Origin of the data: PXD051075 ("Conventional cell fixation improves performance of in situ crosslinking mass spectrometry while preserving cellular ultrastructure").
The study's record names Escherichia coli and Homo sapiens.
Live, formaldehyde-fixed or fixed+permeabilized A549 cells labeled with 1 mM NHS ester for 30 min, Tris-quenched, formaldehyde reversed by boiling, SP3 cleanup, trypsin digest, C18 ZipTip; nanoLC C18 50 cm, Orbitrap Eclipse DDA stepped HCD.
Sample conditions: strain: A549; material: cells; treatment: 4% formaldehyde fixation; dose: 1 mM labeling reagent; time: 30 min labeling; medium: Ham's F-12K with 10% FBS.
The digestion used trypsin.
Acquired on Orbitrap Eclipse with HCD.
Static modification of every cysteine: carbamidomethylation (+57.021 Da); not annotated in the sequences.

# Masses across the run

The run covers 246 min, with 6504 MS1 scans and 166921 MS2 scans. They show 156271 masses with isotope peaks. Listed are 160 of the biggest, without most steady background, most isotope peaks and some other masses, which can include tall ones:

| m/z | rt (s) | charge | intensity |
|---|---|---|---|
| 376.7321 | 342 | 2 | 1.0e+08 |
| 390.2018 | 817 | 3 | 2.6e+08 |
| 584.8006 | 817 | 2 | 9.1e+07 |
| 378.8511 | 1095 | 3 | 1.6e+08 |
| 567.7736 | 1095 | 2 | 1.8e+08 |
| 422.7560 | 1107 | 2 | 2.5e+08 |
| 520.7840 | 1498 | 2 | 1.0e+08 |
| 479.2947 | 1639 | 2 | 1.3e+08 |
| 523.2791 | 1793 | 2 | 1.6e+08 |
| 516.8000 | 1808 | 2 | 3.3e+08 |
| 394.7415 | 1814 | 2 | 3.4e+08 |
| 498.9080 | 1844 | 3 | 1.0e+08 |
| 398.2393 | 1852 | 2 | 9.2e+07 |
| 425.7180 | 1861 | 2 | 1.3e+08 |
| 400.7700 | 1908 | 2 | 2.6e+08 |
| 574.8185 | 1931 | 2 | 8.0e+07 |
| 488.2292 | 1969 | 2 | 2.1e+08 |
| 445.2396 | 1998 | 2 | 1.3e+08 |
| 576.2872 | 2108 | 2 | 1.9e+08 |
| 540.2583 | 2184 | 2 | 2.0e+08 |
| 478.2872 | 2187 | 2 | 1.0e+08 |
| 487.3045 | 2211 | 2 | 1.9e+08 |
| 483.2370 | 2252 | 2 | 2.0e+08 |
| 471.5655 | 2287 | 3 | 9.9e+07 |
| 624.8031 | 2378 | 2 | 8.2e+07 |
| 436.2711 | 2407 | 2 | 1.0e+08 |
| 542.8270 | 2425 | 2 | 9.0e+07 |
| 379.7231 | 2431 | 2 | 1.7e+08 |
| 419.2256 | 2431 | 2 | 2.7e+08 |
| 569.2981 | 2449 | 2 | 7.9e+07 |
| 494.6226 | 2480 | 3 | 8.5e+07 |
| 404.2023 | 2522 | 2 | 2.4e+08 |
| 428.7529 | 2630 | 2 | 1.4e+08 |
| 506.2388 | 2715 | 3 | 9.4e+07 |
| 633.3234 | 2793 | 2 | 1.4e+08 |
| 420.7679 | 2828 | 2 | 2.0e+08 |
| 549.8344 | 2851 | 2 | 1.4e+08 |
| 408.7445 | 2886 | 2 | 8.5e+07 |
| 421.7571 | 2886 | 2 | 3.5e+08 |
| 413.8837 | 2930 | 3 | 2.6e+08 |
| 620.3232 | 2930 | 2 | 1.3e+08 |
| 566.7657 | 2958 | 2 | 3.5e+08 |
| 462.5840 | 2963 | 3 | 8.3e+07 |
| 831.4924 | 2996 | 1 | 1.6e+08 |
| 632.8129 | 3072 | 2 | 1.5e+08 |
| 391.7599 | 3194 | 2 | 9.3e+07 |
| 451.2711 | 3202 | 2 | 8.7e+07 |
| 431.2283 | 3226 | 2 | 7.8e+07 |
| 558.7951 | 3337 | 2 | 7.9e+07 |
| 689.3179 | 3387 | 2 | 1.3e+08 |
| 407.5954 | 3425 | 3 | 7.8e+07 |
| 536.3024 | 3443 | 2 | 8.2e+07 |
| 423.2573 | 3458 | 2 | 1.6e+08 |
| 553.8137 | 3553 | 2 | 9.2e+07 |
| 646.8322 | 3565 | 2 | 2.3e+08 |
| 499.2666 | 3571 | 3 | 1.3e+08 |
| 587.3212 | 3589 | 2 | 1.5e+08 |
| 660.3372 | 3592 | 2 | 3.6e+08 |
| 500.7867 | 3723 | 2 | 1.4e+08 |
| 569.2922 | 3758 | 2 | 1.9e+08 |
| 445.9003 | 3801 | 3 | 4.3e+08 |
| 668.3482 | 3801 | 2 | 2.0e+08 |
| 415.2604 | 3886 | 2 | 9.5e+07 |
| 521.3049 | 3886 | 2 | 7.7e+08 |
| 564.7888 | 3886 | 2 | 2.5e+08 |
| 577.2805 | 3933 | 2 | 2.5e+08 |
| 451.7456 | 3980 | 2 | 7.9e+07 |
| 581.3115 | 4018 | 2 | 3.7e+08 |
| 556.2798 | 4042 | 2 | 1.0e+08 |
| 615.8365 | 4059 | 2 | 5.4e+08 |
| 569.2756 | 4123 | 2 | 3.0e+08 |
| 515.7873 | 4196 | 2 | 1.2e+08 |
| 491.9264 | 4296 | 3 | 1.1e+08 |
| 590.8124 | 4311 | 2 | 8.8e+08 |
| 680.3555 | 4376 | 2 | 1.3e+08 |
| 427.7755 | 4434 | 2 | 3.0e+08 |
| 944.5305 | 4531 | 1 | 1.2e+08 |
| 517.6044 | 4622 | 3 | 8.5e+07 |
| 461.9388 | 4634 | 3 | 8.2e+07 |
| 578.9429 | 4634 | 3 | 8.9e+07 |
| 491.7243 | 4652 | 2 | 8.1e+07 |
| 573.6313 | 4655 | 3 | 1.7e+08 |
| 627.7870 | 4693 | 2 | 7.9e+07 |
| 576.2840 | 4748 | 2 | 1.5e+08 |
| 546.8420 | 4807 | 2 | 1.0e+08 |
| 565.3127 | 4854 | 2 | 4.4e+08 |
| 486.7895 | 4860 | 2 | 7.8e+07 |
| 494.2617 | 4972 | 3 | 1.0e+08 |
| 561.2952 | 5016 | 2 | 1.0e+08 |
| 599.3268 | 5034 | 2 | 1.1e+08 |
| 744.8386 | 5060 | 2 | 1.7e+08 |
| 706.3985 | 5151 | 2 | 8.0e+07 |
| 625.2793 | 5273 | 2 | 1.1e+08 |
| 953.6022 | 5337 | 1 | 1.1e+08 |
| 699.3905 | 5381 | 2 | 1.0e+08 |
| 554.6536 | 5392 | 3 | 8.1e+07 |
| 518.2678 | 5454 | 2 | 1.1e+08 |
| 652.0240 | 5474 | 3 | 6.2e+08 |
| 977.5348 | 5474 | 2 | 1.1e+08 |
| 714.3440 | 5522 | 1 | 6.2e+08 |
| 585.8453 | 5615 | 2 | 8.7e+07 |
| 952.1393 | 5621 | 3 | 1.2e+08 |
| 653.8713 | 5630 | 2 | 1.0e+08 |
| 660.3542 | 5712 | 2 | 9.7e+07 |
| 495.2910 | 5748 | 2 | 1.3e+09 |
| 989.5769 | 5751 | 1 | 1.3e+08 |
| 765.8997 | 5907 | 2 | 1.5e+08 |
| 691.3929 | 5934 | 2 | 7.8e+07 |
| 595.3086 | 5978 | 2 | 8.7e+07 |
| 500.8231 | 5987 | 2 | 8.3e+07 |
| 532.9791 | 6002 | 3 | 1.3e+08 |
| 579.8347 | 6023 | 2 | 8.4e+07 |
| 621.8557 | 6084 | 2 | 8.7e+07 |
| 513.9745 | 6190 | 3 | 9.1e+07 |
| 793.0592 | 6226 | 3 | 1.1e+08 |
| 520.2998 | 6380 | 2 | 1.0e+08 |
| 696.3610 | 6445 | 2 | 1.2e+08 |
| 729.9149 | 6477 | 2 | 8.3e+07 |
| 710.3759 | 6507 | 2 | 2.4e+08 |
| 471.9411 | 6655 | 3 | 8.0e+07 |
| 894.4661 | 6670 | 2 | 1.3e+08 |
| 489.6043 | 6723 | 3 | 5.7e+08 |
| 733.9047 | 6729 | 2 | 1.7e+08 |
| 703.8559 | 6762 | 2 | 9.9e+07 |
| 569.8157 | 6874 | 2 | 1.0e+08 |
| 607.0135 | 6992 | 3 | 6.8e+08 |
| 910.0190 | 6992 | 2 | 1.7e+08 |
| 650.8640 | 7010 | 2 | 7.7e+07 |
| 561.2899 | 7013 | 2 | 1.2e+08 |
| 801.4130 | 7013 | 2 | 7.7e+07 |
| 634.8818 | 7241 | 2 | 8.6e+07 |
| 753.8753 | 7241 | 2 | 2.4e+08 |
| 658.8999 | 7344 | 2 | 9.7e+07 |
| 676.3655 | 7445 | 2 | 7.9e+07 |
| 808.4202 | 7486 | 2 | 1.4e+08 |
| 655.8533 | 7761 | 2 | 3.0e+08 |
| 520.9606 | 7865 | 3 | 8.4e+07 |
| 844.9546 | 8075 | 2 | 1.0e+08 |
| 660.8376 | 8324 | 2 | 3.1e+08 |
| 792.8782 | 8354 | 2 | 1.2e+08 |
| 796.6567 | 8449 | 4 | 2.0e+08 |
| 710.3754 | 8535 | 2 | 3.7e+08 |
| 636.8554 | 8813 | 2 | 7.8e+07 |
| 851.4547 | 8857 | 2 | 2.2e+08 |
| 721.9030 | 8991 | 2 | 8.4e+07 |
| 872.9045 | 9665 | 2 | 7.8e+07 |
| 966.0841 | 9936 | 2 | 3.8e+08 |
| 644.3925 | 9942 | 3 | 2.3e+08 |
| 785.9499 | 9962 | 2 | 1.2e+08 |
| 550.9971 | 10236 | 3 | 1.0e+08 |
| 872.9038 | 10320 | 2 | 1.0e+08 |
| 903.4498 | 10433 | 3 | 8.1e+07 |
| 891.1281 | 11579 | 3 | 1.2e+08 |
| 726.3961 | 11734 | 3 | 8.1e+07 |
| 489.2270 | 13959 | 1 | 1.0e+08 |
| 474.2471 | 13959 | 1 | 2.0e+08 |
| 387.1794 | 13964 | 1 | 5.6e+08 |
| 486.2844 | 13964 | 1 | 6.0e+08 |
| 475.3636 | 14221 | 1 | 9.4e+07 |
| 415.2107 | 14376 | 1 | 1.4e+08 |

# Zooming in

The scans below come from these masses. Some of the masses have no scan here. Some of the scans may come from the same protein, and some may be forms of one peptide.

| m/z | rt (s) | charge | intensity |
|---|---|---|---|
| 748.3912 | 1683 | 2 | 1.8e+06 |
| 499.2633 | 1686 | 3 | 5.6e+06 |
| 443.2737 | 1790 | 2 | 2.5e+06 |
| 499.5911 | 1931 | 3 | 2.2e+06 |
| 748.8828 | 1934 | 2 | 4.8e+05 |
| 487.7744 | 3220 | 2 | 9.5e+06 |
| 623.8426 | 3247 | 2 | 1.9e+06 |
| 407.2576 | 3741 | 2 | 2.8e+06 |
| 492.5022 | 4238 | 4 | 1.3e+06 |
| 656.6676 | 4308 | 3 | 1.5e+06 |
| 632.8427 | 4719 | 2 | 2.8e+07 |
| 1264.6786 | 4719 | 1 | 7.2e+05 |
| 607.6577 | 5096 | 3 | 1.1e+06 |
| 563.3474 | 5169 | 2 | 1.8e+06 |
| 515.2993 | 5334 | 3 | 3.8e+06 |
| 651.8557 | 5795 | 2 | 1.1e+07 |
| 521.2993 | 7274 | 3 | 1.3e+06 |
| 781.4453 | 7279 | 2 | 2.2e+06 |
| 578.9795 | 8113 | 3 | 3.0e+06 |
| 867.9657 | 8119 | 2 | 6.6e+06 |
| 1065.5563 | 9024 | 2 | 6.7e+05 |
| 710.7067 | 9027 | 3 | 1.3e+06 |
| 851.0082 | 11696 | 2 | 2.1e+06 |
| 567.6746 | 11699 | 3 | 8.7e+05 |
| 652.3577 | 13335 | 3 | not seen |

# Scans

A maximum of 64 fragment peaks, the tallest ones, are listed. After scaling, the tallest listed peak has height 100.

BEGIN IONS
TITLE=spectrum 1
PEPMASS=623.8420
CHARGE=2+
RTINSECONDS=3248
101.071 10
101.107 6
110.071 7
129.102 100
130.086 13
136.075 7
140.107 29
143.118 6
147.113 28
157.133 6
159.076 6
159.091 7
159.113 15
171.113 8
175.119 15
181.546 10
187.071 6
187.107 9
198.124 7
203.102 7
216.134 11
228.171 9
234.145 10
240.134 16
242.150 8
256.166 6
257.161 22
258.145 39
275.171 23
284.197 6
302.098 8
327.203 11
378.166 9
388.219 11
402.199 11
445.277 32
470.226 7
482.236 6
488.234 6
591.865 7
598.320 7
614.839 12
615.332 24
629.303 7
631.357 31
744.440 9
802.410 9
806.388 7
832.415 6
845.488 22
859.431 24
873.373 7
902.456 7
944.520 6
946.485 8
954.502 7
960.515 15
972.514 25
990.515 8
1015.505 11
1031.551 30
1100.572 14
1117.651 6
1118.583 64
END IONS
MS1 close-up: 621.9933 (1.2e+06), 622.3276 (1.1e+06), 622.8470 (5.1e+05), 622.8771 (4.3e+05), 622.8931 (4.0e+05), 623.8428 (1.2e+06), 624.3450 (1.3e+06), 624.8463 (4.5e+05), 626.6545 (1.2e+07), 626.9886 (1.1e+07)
Interpreted peaks:
147.113: y1
275.171: y2
445.277: y4
631.357: y5
744.440: y6
845.488: y7
960.515: y8
1031.551: y9
1118.583: y10
216.134: b2
402.199: b4
802.410: b7
859.431: b8
972.514: b9
1100.572: b10
129.102: y1-H2O
130.086: y1-NH3
257.161: y2-H2O
258.145: y2-NH3
198.124: b2-H2O
598.320: b6-H2O
954.502: b9-H2O
101.107: a1
944.520: a9
614.839: p-H2O²⁺
615.332: p-NH3²⁺
143.118: int(GI-CO)
159.076: int(SA)
171.113: int(GI)
187.071: int(AD)
242.150: int(IQ)
101.071: Imm-Q
159.091: Imm-W
Peptide: KSADTLWGIQK [0.99]
Protein: L-lactate dehydrogenase A chain (LDHA, P00338)

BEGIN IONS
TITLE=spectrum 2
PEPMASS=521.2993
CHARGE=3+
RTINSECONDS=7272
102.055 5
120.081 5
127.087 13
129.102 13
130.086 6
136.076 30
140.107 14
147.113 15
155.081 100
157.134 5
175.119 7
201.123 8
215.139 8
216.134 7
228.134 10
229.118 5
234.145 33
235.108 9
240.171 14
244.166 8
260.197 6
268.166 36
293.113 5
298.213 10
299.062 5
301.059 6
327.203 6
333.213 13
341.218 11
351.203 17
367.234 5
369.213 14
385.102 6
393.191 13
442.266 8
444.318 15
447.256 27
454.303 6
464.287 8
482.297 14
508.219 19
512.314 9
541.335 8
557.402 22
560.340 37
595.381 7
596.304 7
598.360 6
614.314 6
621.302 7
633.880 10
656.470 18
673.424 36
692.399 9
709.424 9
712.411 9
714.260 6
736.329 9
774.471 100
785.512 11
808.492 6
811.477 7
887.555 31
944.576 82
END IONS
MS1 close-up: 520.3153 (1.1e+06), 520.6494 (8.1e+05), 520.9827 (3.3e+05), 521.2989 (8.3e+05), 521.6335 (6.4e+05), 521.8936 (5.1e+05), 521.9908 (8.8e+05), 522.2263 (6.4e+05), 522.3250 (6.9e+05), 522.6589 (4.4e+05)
Interpreted peaks:
147.113: y1
260.197: y2
444.318: y3
557.402: y4
656.470: y5
785.512: y6
228.134: b2
327.203: b3
614.314: b6
129.102: y1-H2O
130.086: y1-NH3
596.304: b6-H2O
102.055: Imm-E
136.076: Imm-Y
Peptide: QVVESAYEVIK[Propionyl]LK [0.40]
Protein: L-lactate dehydrogenase A chain (LDHA, P00338), if the peptide is right

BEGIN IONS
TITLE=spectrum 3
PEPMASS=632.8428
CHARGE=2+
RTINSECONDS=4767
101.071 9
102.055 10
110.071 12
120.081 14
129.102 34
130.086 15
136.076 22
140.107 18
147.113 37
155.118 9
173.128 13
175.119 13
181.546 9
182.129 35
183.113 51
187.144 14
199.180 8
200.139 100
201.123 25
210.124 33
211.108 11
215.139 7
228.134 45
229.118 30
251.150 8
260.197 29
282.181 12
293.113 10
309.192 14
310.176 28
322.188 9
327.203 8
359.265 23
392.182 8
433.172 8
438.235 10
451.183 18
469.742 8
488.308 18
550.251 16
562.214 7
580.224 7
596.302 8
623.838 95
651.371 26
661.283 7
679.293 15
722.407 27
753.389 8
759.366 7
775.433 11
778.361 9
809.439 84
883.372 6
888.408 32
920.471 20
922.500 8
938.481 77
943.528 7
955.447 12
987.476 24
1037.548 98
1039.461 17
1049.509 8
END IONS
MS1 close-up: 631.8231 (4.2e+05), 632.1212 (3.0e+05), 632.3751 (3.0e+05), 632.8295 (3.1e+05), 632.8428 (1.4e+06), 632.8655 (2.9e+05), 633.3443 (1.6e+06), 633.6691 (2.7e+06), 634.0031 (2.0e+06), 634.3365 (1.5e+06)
Interpreted peaks:
147.113: y1
260.197: y2
359.265: y3
488.308: y4
651.371: y5
722.407: y6
809.439: y7
938.481: y8
469.742: y8²⁺
1037.548: y9
228.134: b2
327.203: b3
129.102: y1-H2O
130.086: y1-NH3
920.471: y8-H2O
210.124: b2-H2O
211.108: b2-NH3
309.192: b3-H2O
310.176: b3-NH3
438.235: b4-H2O
596.302: b6-H2O
759.366: b7-H2O
888.408: b8-H2O
987.476: b9-H2O
101.071: a1
200.139: a2
623.838: p-H2O²⁺
201.123: int(VE-CO)
229.118: int(VE)
293.113: int(YE)
392.182: int(YEV)
451.183: int(ESAY)
102.055: Imm-E
136.076: Imm-Y
Peptide: QVVESAYEVIK [0.99]
Protein: L-lactate dehydrogenase A chain (LDHA, P00338)

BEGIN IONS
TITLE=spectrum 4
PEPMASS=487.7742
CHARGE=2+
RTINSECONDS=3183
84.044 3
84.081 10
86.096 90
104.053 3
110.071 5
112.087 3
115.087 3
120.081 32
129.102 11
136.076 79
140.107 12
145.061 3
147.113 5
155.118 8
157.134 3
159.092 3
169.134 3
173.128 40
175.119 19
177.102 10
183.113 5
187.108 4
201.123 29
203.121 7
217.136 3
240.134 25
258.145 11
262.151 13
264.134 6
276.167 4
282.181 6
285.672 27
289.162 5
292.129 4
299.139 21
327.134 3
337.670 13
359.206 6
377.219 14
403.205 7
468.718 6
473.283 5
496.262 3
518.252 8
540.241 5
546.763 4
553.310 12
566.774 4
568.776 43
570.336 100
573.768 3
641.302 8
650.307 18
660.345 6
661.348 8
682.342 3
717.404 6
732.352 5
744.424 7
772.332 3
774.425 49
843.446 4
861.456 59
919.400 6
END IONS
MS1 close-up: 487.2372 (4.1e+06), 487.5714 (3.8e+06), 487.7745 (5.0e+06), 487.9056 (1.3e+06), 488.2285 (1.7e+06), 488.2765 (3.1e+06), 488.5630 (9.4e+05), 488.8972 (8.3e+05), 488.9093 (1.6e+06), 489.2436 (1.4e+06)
Interpreted peaks:
175.119: y1
289.162: y2
473.283: y3
570.336: y4
285.672: y4²⁺
717.404: y5
359.206: y5²⁺
774.425: y6
861.456: y7
201.123: b2
258.145: b3
553.310: y4-NH3
843.446: y7-H2O
183.113: b2-H2O
240.134: b3-H2O
173.128: a2
145.061: int(SG)
282.181: int(PK[Propionyl])
292.129: int(SGF)
86.096: Imm-L/I
112.087: Imm-R-NH3
120.081: Imm-F
Peptide: ISGFPK[Propionyl]NR [0.85]
Protein: L-lactate dehydrogenase A chain (LDHA, P00338) (or a close relative)

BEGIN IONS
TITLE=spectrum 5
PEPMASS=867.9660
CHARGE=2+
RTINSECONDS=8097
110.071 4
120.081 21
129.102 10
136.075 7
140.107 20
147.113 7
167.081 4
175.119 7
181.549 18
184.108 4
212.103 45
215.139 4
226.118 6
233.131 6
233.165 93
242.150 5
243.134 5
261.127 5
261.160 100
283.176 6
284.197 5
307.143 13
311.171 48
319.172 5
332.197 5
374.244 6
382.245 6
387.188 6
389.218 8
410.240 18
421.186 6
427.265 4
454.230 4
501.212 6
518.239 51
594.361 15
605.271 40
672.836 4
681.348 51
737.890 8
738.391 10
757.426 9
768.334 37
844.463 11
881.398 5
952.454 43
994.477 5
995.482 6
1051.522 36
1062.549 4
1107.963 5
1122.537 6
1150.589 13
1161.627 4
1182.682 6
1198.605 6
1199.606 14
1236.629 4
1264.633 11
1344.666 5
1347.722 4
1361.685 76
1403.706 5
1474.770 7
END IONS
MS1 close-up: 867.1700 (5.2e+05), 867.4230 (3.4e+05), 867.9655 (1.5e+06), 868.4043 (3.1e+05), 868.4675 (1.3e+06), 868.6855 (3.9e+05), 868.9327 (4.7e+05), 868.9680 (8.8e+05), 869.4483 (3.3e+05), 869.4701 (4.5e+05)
Interpreted peaks:
147.113: y1
307.143: y2
421.186: y3
518.239: y4
605.271: y5
768.334: y6
952.454: y7
1051.522: y8
1150.589: y9
1264.633: y10
1361.685: y11
681.348: y11²⁺
1474.770: y12
737.890: y12²⁺
261.160: b2
374.244: b3
129.102: y1-H2O
501.212: y4-NH3
1344.666: y11-NH3
672.836: y11-NH3²⁺
233.165: a2
184.108: int(PN-CO)
212.103: int(PN)
284.197: int(VK[Propionyl])
311.171: int(PNV)
410.240: int(PNVV)
594.361: int(PNVVK[Propionyl])
757.426: int(PNVVK[Propionyl]Y)
120.081: Imm-F
136.075: Imm-Y
738.391: y12²⁺ iso1
Peptide: FIIPNVVK[Propionyl]YSPNCK [0.90]
Protein: L-lactate dehydrogenase A chain (LDHA, P00338)

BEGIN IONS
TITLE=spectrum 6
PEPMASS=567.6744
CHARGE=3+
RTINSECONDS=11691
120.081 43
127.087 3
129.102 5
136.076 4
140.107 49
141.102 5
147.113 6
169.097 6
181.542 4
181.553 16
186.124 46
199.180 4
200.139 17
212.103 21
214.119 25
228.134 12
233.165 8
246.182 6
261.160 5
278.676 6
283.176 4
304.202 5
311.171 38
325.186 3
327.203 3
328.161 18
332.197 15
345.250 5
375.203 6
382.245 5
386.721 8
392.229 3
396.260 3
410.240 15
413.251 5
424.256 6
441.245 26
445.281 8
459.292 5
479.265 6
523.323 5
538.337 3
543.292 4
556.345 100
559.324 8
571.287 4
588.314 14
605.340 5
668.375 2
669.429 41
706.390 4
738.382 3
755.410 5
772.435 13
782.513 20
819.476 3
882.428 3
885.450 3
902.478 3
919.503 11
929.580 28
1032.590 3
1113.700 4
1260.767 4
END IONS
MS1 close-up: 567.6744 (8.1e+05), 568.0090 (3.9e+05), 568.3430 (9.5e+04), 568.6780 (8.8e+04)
Interpreted peaks:
147.113: y1
246.182: y2
345.250: y3
459.292: y4
556.345: y5
278.676: y5²⁺
669.429: y6
782.513: y7
929.580: y8
1113.700: y9
1260.767: y10
214.119: b2
328.161: b3
441.245: b4
588.314: b5
772.435: b6
386.721: b6²⁺
919.503: b7
1032.590: b8
129.102: y1-H2O
571.287: b5-NH3
755.410: b6-NH3
902.478: b7-NH3
186.124: a2
413.251: a4
200.139: int(NI-CO)
212.103: int(PN)
228.134: int(NI)
233.165: int(IF-CO)
261.160: int(IF)
304.202: int(FK[Propionyl]-CO)
311.171: int(PNV)
325.186: int(IPN)
327.203: int(VNI)
332.197: int(FK[Propionyl])
375.203: int(NIF)
410.240: int(PNVV)
424.256: int(IPNV)
445.281: int(IFK[Propionyl])
479.265: int(FK[Propionyl]F)
559.324: int(NIFK[Propionyl])
120.081: Imm-F
Peptide: NVNIFK[Propionyl]FIIPNVVK [0.90]
Protein: L-lactate dehydrogenase A chain (LDHA, P00338)

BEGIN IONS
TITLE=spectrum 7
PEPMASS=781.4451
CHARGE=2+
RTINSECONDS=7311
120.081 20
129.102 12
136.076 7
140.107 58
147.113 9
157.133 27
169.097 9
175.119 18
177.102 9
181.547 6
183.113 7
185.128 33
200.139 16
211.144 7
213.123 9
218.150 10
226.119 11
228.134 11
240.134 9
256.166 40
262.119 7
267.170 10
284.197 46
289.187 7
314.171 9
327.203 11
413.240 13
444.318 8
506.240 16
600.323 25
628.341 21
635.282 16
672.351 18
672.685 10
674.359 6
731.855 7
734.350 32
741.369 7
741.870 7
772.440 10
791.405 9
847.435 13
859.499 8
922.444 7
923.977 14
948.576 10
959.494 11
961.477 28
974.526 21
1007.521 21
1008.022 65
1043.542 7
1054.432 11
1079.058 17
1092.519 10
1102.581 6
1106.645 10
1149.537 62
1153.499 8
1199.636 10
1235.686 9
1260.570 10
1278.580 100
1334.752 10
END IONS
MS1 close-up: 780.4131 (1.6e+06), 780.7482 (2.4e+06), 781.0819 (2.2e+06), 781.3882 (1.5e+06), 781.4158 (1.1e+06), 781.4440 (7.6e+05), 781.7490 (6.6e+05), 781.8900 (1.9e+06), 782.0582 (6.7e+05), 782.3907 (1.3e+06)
Interpreted peaks:
147.113: y1
444.318: y3
948.576: y7
1106.645: y9
1235.686: y10
1334.752: y11
228.134: b2
327.203: b3
129.102: y1-H2O
200.139: a2
772.440: p-H2O²⁺
136.076: Imm-Y
Peptide: QVVESAYEVIK[Propionyl]LK [0.40]
Protein: L-lactate dehydrogenase A chain (LDHA, P00338), if the peptide is right

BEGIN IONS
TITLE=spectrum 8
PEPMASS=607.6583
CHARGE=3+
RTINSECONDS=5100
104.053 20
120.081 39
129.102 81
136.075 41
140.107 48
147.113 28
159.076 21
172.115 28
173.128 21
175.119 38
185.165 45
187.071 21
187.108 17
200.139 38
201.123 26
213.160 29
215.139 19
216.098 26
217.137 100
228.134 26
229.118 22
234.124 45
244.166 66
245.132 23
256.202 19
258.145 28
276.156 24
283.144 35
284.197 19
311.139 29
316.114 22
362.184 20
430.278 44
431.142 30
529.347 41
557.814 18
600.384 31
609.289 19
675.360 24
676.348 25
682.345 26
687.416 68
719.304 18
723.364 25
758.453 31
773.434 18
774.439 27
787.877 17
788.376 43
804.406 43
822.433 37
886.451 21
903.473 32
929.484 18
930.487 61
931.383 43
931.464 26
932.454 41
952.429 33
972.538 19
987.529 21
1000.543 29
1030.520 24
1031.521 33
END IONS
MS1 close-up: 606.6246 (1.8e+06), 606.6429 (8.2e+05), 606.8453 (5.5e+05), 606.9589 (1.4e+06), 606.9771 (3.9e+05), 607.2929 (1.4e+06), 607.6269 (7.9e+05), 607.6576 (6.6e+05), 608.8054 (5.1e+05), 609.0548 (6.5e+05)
Interpreted peaks:
147.113: y1
244.166: y2
886.451: y8
723.364: b6
362.184: b6²⁺
822.433: b7
675.360: b12²⁺
129.102: y1-H2O
804.406: b7-H2O
104.053: Imm-M
Peptide: MK[Propionyl]QHAAVLEEGVLDPK [0.35]
Protein: Bifunctional 3'-phosphoadenosine 5'-phosphosulfate synthase 2 (PAPSS2, O95340), if the peptide is right

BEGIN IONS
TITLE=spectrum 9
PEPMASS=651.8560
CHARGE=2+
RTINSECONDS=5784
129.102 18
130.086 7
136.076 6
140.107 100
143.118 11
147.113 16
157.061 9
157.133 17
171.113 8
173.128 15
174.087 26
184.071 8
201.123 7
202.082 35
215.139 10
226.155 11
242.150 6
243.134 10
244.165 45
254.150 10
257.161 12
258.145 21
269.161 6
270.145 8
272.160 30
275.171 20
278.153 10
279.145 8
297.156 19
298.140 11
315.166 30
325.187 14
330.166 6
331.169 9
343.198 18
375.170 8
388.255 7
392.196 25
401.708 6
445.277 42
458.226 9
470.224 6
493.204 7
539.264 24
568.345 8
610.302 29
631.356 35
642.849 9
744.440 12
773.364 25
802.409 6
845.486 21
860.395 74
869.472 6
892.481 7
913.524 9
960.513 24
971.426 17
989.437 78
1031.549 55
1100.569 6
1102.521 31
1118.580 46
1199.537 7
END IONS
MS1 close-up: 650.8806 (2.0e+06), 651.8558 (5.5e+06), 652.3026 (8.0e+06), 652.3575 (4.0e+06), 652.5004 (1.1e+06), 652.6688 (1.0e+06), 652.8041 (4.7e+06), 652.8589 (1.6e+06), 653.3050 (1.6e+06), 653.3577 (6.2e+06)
Relative to scan 1, this peptide measures about 56.03 Da heavier. Shared peaks include scan 1's y2, y4, y5, y6, y7, y8, y9 and y10. Shifted by that mass: that scan's b2 to 272.160, b4 to 458.226.
Interpreted peaks:
147.113: y1
275.171: y2
388.255: y3
445.277: y4
631.356: y5
744.440: y6
845.486: y7
960.513: y8
1031.549: y9
1118.580: y10
272.160: b2
343.198: b3
458.226: b4
129.102: y1-H2O
130.086: y1-NH3
257.161: y2-H2O
258.145: y2-NH3
1100.569: y10-H2O
254.150: b2-H2O
325.187: b3-H2O
157.133: a1
244.165: a2
642.849: p-H2O²⁺
330.166: int(DTL)
Peptide: K[Propionyl]SADTLWGIQK [0.90]
Protein: L-lactate dehydrogenase A chain (LDHA, P00338)

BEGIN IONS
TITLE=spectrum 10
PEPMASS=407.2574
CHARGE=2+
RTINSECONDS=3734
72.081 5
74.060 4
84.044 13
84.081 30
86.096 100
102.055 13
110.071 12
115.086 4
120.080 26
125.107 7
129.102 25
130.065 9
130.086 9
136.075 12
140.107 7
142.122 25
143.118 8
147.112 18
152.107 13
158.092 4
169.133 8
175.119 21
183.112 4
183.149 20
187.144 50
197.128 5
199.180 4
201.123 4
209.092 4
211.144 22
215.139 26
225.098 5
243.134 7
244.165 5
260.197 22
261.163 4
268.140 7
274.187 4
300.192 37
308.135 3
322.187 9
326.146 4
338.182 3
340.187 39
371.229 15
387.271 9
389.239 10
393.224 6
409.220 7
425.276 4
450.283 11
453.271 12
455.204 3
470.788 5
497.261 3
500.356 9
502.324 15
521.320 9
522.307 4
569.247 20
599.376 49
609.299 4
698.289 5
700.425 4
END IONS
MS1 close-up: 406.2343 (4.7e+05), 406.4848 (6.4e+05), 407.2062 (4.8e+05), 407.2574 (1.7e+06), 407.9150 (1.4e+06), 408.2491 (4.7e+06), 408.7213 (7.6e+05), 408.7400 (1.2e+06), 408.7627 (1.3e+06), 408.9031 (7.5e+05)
Interpreted peaks:
147.112: y1
260.197: y2
389.239: y3
502.324: y4
599.376: y5
300.192: y5²⁺
700.425: y6
215.139: b2
425.276: b4
129.102: y1-H2O
130.086: y1-NH3
371.229: y3-H2O
197.128: b2-H2O
187.144: a2
183.149: int(PL-CO)
211.144: int(PL)
243.134: int(LE)
340.187: int(PLE)
453.271: int(PLEL)
74.060: Imm-T
84.044: Imm-E-H2O
84.081: Imm-K-NH3
86.096: Imm-L/I
102.055: Imm-E
Peptide: LTPLELK [0.85]; alternatively LTPLEIK [0.15]
Protein: Bifunctional 3'-phosphoadenosine 5'-phosphosulfate synthase 2 (PAPSS2, O95340) (or a close relative)

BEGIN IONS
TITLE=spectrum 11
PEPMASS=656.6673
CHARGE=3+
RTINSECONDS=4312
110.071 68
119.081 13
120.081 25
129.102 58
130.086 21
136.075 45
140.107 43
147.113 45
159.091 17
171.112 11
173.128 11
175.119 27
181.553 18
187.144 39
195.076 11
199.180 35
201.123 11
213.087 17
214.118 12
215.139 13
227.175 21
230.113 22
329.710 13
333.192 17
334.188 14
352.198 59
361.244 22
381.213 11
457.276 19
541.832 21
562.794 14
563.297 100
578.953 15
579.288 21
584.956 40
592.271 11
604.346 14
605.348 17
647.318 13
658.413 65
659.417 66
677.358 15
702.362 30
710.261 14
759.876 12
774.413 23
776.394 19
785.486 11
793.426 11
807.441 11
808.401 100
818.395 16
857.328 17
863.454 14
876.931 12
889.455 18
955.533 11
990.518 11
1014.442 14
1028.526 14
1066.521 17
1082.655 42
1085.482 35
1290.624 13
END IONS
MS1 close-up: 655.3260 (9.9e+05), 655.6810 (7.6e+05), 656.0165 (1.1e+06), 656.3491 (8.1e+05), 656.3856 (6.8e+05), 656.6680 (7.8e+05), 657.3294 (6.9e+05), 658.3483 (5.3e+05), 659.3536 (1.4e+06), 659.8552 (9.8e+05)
Interpreted peaks:
147.113: y1
333.192: y2
774.413: y5
1290.624: y10
702.362: y11²⁺
759.876: y12²⁺
808.401: y13²⁺
876.931: y14²⁺
584.956: y14³⁺
215.139: b2
352.198: b3
677.358: b6
129.102: y1-H2O
130.086: y1-NH3
334.188: b3-H2O
187.144: a2
110.071: Imm-H
159.091: Imm-W
Peptide: TLHPDLGTDKDK[Propionyl]EQWK selected as M+1 [0.90]
Protein: L-lactate dehydrogenase A chain (LDHA, P00338)

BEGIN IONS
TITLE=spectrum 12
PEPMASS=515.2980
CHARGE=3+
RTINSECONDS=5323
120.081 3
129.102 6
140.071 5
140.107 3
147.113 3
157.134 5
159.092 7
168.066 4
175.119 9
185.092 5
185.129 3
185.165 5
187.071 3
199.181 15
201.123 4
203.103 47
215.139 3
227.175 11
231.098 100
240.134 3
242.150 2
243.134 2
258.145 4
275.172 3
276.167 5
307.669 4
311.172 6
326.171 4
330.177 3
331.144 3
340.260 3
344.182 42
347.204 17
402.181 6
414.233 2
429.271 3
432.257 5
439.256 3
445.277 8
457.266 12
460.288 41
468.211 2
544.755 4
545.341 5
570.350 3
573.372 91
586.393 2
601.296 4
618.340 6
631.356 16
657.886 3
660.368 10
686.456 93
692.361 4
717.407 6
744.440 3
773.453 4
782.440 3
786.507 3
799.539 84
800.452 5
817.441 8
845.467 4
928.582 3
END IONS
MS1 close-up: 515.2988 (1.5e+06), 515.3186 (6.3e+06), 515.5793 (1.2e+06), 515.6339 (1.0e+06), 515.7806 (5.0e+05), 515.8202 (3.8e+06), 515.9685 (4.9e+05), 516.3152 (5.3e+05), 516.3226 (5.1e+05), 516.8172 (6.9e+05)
Interpreted peaks:
147.113: y1
275.172: y2
445.277: y4
631.356: y5
744.440: y6
800.452: b7
129.102: y1-H2O
258.145: y2-NH3
307.669: y5-NH3²⁺
782.440: b7-H2O
159.092: Imm-W
Peptide: LKK[Propionyl]SADTLWGIQK [0.20]; alternatively LK[Propionyl]KSADTLWGIQK [0.15]
Protein: L-lactate dehydrogenase A chain (LDHA, P00338), if the peptide is right

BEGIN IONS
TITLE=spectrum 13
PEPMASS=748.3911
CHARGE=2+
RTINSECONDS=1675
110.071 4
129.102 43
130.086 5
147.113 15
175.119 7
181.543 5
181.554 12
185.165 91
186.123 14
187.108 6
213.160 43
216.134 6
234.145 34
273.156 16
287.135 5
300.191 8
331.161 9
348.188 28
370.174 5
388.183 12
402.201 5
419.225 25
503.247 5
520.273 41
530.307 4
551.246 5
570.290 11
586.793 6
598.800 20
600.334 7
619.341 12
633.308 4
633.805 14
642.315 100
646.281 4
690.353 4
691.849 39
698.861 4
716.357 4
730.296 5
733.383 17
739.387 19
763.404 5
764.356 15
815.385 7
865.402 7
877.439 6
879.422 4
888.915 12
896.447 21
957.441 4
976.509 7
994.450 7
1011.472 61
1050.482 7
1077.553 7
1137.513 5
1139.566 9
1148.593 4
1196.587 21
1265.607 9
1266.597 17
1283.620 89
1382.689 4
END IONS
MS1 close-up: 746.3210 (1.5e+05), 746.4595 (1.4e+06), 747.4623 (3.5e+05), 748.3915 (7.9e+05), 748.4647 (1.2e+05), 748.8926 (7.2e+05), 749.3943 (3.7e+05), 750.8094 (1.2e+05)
Interpreted peaks:
147.113: y1
234.145: y2
348.188: y3
419.225: y4
520.273: y5
619.341: y6
733.383: y7
896.447: y8
1011.472: y9
1139.566: y10
570.290: y10²⁺
1196.587: y11
598.800: y11²⁺
1283.620: y12
642.315: y12²⁺
1382.689: y13
691.849: y13²⁺
213.160: b2
300.191: b3
600.334: b6
763.404: b7
877.439: b8
976.509: b9
1077.553: b10
1148.593: b11
129.102: y1-H2O
130.086: y1-NH3
216.134: y2-H2O
331.161: y3-NH3
402.201: y4-NH3
503.247: y5-NH3
716.357: y7-NH3
879.422: y8-NH3
994.450: y9-NH3
1265.607: y12-H2O
1266.597: y12-NH3
633.308: y12-H2O²⁺
633.805: y12-NH3²⁺
185.165: a2
739.387: p-H2O²⁺
186.123: int(GK)
187.108: int(VS)
273.156: int(SGK)
287.135: int(TAN)
388.183: int(SGKD)
Peptide: IVSGKDYNVTANSK [0.99]
Protein: L-lactate dehydrogenase A chain (LDHA, P00338)

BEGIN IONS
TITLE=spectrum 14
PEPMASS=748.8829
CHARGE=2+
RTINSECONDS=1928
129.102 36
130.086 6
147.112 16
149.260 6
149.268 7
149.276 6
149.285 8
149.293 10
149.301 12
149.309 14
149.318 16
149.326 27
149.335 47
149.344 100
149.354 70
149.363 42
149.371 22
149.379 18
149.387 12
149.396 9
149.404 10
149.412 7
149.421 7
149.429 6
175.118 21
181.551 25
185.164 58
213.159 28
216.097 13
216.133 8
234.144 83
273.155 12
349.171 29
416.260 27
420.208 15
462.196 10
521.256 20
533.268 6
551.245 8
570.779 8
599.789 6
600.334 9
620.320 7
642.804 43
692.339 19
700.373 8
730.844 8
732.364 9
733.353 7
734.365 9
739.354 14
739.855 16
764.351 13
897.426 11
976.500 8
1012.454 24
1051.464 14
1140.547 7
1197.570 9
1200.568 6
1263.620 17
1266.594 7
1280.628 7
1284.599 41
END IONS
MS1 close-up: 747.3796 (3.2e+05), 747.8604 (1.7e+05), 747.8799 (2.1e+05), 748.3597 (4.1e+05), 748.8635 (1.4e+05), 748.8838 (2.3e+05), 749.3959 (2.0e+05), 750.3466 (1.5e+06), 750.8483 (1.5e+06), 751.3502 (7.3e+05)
Relative to scan 13, this peptide measures about 0.98 Da heavier. Shared peaks include that scan's b2, b6, b9, y1 and y2. Moved by the same mass: scan 13's y3 to 349.171, y4 to 420.208, y5 to 521.256, y6 to 620.320, y7 to 734.365.
Interpreted peaks:
147.112: y1
234.144: y2
349.171: y3
420.208: y4
521.256: y5
620.320: y6
734.365: y7
897.426: y8
1012.454: y9
1140.547: y10
570.779: y10²⁺
1197.570: y11
1284.599: y12
642.804: y12²⁺
692.339: y13²⁺
213.159: b2
600.334: b6
976.500: b9
1263.620: b12
129.102: y1-H2O
130.086: y1-NH3
216.133: y2-H2O
1266.594: y12-H2O
185.164: a2
273.155: int(SGK)
Peptide: IVSGKDYNVTAN[Deamidated]SK [0.99]
Protein: L-lactate dehydrogenase A chain (LDHA, P00338)

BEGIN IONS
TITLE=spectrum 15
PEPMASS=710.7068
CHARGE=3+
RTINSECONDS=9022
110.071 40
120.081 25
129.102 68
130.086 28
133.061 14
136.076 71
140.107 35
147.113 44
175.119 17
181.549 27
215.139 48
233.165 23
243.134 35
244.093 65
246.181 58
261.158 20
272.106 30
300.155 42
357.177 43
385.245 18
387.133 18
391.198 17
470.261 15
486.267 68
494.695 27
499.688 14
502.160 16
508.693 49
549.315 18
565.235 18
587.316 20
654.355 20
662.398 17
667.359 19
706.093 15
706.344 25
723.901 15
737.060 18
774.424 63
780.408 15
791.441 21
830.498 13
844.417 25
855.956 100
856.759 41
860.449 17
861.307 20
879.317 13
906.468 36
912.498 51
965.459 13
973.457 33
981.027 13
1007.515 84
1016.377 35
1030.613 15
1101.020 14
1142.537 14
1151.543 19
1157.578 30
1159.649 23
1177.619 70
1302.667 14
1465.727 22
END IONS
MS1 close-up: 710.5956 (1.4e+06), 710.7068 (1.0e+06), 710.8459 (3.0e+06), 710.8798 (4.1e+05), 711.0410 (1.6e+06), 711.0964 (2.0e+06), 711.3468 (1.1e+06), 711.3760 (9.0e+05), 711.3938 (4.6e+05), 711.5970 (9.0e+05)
Interpreted peaks:
147.113: y1
261.158: y2
486.267: y4
587.316: y5
844.417: y7
973.457: y8
1157.578: y9
244.093: b2
357.177: b3
470.261: b4
860.449: b7
129.102: y1-H2O
130.086: y1-NH3
391.198: int(IYN)
136.076: Imm-Y
Peptide: DQLIYNLLK[Propionyl]EEQTPQNK [0.90]
Protein: L-lactate dehydrogenase A chain (LDHA, P00338)

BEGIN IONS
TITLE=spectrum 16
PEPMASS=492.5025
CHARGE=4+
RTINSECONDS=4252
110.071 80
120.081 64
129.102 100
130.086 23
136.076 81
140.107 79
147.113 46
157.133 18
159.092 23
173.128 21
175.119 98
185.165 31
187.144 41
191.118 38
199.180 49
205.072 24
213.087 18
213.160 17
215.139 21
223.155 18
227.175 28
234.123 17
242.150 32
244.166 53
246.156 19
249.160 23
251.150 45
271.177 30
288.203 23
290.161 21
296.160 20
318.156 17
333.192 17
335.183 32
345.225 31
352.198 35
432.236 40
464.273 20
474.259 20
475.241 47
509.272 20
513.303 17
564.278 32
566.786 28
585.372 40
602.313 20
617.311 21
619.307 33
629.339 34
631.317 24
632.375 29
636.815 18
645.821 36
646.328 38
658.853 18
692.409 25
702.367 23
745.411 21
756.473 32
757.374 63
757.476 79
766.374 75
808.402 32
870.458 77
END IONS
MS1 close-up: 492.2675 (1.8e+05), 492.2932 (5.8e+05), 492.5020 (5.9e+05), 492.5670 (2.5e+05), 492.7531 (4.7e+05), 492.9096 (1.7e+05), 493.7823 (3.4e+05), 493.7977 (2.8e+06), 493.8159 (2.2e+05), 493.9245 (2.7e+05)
Interpreted peaks:
147.113: y1
333.192: y2
509.272: y7²⁺
566.786: y8²⁺
617.311: y9²⁺
645.821: y10²⁺
702.367: y11²⁺
808.402: y13²⁺
215.139: b2
352.198: b3
564.278: b5
129.102: y1-H2O
130.086: y1-NH3
636.815: y10-H2O²⁺
187.144: a2
110.071: Imm-H
159.092: Imm-W
646.328: y10²⁺ iso1
Peptide: TLHPDLGTDK[Propionyl]DKEQWK [0.45]; alternatively TLHPDLGTDKDK[Propionyl]EQWK [0.30]
Protein: L-lactate dehydrogenase A chain (LDHA, P00338), if the peptide is right

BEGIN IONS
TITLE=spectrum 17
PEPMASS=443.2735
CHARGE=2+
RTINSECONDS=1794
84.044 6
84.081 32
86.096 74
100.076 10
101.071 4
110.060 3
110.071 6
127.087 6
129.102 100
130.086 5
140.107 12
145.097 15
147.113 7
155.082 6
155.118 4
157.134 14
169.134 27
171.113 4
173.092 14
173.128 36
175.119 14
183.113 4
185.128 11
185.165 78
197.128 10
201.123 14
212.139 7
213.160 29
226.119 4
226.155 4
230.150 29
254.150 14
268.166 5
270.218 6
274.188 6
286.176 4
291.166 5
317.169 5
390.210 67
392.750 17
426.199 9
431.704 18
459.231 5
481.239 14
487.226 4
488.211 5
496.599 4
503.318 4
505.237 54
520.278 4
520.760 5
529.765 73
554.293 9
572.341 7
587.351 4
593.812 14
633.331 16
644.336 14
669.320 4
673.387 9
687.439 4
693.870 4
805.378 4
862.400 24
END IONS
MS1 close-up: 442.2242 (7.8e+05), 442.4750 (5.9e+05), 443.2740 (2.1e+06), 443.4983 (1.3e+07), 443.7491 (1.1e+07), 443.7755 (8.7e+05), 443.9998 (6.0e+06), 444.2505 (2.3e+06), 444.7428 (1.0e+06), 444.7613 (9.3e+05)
Interpreted peaks:
147.113: y1
291.166: y3
503.318: y5
687.439: y6
392.750: y7²⁺
129.102: y1-H2O
130.086: y1-NH3
171.113: a2
84.081: Imm-K-NH3
86.096: Imm-L/I
Peptide: TPK[Propionyl]IVSGK [0.40]
Protein: L-lactate dehydrogenase A chain (LDHA, P00338), if the peptide is right

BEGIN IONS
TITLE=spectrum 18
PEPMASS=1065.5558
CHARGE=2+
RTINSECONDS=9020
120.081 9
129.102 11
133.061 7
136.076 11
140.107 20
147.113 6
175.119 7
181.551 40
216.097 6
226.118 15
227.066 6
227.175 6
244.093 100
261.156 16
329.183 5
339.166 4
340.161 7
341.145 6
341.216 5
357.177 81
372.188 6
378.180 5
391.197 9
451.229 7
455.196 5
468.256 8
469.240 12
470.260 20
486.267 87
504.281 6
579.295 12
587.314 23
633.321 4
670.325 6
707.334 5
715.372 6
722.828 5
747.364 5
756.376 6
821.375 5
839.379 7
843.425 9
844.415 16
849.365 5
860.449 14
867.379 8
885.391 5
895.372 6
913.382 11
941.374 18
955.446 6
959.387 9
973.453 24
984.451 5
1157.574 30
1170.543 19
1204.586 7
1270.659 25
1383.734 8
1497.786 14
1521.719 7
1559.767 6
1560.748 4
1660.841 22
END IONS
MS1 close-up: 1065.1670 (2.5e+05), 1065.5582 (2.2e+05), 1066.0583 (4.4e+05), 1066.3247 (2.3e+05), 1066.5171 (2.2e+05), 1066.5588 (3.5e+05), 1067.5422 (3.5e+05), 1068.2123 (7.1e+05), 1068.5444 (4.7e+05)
The same neutral mass as scan 15, at another charge and at about the same time. Shared peaks include scan 15's b7, y1, y2, y4, y5, y7, y8 and y9.
Interpreted peaks:
147.113: y1
261.156: y2
486.267: y4
587.314: y5
715.372: y6
844.415: y7
973.453: y8
1157.574: y9
579.295: y9²⁺
1270.659: y10
1383.734: y11
1497.786: y12
1660.841: y13
244.093: b2
357.177: b3
470.260: b4
633.321: b5
747.364: b6
860.449: b7
129.102: y1-H2O
372.188: y3-NH3
468.256: y4-H2O
469.240: y4-NH3
955.446: y8-H2O
227.066: b2-NH3
339.166: b3-H2O
843.425: b7-NH3
216.097: a2
329.183: a3
226.118: int(PQ)
227.175: int(LI)
340.161: int(PQN)
341.216: int(NLL)
391.197: int(IYN)
504.281: int(LIYN)
136.076: Imm-Y
Peptide: DQLIYNLLK[Propionyl]EEQTPQNK [0.90]
Protein: L-lactate dehydrogenase A chain (LDHA, P00338)

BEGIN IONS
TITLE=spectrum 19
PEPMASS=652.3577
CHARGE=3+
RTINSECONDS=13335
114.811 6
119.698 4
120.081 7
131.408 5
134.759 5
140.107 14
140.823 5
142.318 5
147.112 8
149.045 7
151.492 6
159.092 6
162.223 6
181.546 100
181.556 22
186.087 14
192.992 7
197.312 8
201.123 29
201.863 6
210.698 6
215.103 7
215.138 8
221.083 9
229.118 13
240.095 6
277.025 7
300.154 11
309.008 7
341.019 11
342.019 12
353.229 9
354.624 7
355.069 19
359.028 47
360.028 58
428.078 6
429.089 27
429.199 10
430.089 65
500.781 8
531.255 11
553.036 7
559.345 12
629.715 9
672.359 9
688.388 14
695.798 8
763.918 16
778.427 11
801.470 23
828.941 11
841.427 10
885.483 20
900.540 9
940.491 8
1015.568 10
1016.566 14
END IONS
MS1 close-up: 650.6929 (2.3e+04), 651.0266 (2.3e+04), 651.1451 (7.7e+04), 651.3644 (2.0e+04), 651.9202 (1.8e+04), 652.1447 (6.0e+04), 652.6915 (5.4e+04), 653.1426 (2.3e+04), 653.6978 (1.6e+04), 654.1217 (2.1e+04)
Interpreted peaks:
147.112: y1
559.345: y4
688.388: y5
801.470: y6
900.540: y7
1015.568: y8
229.118: b2
300.154: b3
841.427: b8
940.491: b9
201.123: a2
Peptide: DLADELALVDVIEDK[Propionyl]LK [0.85]; alternatively DLADELALVDVIEDKLK[Propionyl] [0.05]
Protein: L-lactate dehydrogenase A chain (LDHA, P00338)

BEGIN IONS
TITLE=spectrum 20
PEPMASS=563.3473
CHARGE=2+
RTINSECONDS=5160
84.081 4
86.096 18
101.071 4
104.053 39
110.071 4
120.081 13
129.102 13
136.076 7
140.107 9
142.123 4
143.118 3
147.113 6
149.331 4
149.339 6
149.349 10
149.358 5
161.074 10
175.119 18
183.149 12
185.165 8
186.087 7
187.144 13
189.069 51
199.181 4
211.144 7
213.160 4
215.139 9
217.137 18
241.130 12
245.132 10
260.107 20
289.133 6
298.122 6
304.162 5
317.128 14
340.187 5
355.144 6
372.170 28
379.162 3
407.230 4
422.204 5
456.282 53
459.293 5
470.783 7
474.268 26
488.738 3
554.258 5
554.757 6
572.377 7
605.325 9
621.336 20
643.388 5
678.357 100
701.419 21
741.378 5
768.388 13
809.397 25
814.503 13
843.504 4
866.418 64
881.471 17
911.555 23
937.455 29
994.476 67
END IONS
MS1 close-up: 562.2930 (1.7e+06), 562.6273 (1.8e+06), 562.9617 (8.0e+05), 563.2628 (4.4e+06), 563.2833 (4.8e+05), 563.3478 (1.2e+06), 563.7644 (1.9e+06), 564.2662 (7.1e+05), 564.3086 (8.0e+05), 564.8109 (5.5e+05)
Against scan 10, this peptide measures about 312.18 Da heavier. Shared peaks include that scan's b2 and y1. Shifted by that mass, divided by the ion's charge: scan 10's y2 to 572.377 (y4 here), y3 to 701.419 (y5 here), y4 to 814.503 (y6 here), y5 to 911.555 (y7 here), y5²⁺ to 456.282 (y7²⁺ here).
Interpreted peaks:
147.113: y1
459.293: y3
572.377: y4
701.419: y5
814.503: y6
911.555: y7
456.282: y7²⁺
215.139: b2
129.102: y1-H2O
187.144: a2
84.081: Imm-K-NH3
86.096: Imm-L/I
101.071: Imm-Q
Peptide: LTPLELK[Propionyl]QK [0.90]
Protein: Bifunctional 3'-phosphoadenosine 5'-phosphosulfate synthase 2 (PAPSS2, O95340)

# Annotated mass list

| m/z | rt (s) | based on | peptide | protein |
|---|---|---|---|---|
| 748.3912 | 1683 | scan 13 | IVSGKDYNVTANSK | LDHA |
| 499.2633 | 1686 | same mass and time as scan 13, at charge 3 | IVSGKDYNVTANSK | LDHA |
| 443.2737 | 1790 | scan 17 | TPK[Propionyl]IVSGK (only a guess) | LDHA, if the peptide is right |
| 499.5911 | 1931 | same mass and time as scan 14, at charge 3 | IVSGKDYNVTAN[Deamidated]SK | LDHA |
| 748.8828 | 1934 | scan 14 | IVSGKDYNVTAN[Deamidated]SK | LDHA |
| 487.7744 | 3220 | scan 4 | ISGFPK[Propionyl]NR | LDHA (or a close relative) |
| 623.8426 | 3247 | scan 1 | KSADTLWGIQK | LDHA |
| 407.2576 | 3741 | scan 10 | LTPLELK | PAPSS2 (or a close relative) |
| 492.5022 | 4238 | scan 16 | TLHPDLGTDK[Propionyl]DKEQWK (only a guess) | LDHA, if the peptide is right |
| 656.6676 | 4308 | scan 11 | TLHPDLGTDKDK[Propionyl]EQWK selected as M+1 | LDHA |
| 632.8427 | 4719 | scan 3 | QVVESAYEVIK | LDHA |
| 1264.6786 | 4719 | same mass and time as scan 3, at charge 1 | QVVESAYEVIK | LDHA |
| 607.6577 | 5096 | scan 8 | MK[Propionyl]QHAAVLEEGVLDPK (only a guess) | PAPSS2, if the peptide is right |
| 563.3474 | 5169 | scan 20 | LTPLELK[Propionyl]QK | PAPSS2 |
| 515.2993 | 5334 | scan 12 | LKK[Propionyl]SADTLWGIQK (only a guess) | LDHA, if the peptide is right |
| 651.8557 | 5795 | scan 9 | K[Propionyl]SADTLWGIQK | LDHA |
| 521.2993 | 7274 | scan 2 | QVVESAYEVIK[Propionyl]LK (only a guess) | LDHA, if the peptide is right |
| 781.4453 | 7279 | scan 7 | QVVESAYEVIK[Propionyl]LK (only a guess) | LDHA, if the peptide is right |
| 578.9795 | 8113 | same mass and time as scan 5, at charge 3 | FIIPNVVK[Propionyl]YSPNCK | LDHA |
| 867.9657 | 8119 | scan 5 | FIIPNVVK[Propionyl]YSPNCK | LDHA |
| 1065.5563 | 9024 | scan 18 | DQLIYNLLK[Propionyl]EEQTPQNK | LDHA |
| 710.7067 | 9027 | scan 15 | DQLIYNLLK[Propionyl]EEQTPQNK | LDHA |
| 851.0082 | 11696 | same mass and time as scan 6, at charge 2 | NVNIFK[Propionyl]FIIPNVVK | LDHA |
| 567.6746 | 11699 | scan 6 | NVNIFK[Propionyl]FIIPNVVK | LDHA |
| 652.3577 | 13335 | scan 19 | DLADELALVDVIEDK[Propionyl]LK (site uncertain) | LDHA |

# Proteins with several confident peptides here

- Scans 1, 3, 4, 5, 6, 9, 11, 13, 14, 15, 18 and 19: 9 peptides of L-lactate dehydrogenase A chain (LDHA, P00338). These scans cover residues 6-22, 43-59, 77-90, 113-132, 150-157, 213-228, 233-243 and 318-328 of its 332 residues. 1 of the peptides could also come from a close relative. Scans 2, 7, 12, 16 and 17 may belong here too.
- Scans 10 and 20: 2 peptides of Bifunctional 3'-phosphoadenosine 5'-phosphosulfate synthase 2 (PAPSS2, O95340). These scans cover residues 388-396 of its 614 residues. 1 of the peptides could also come from a close relative. Scan 8 may belong here too.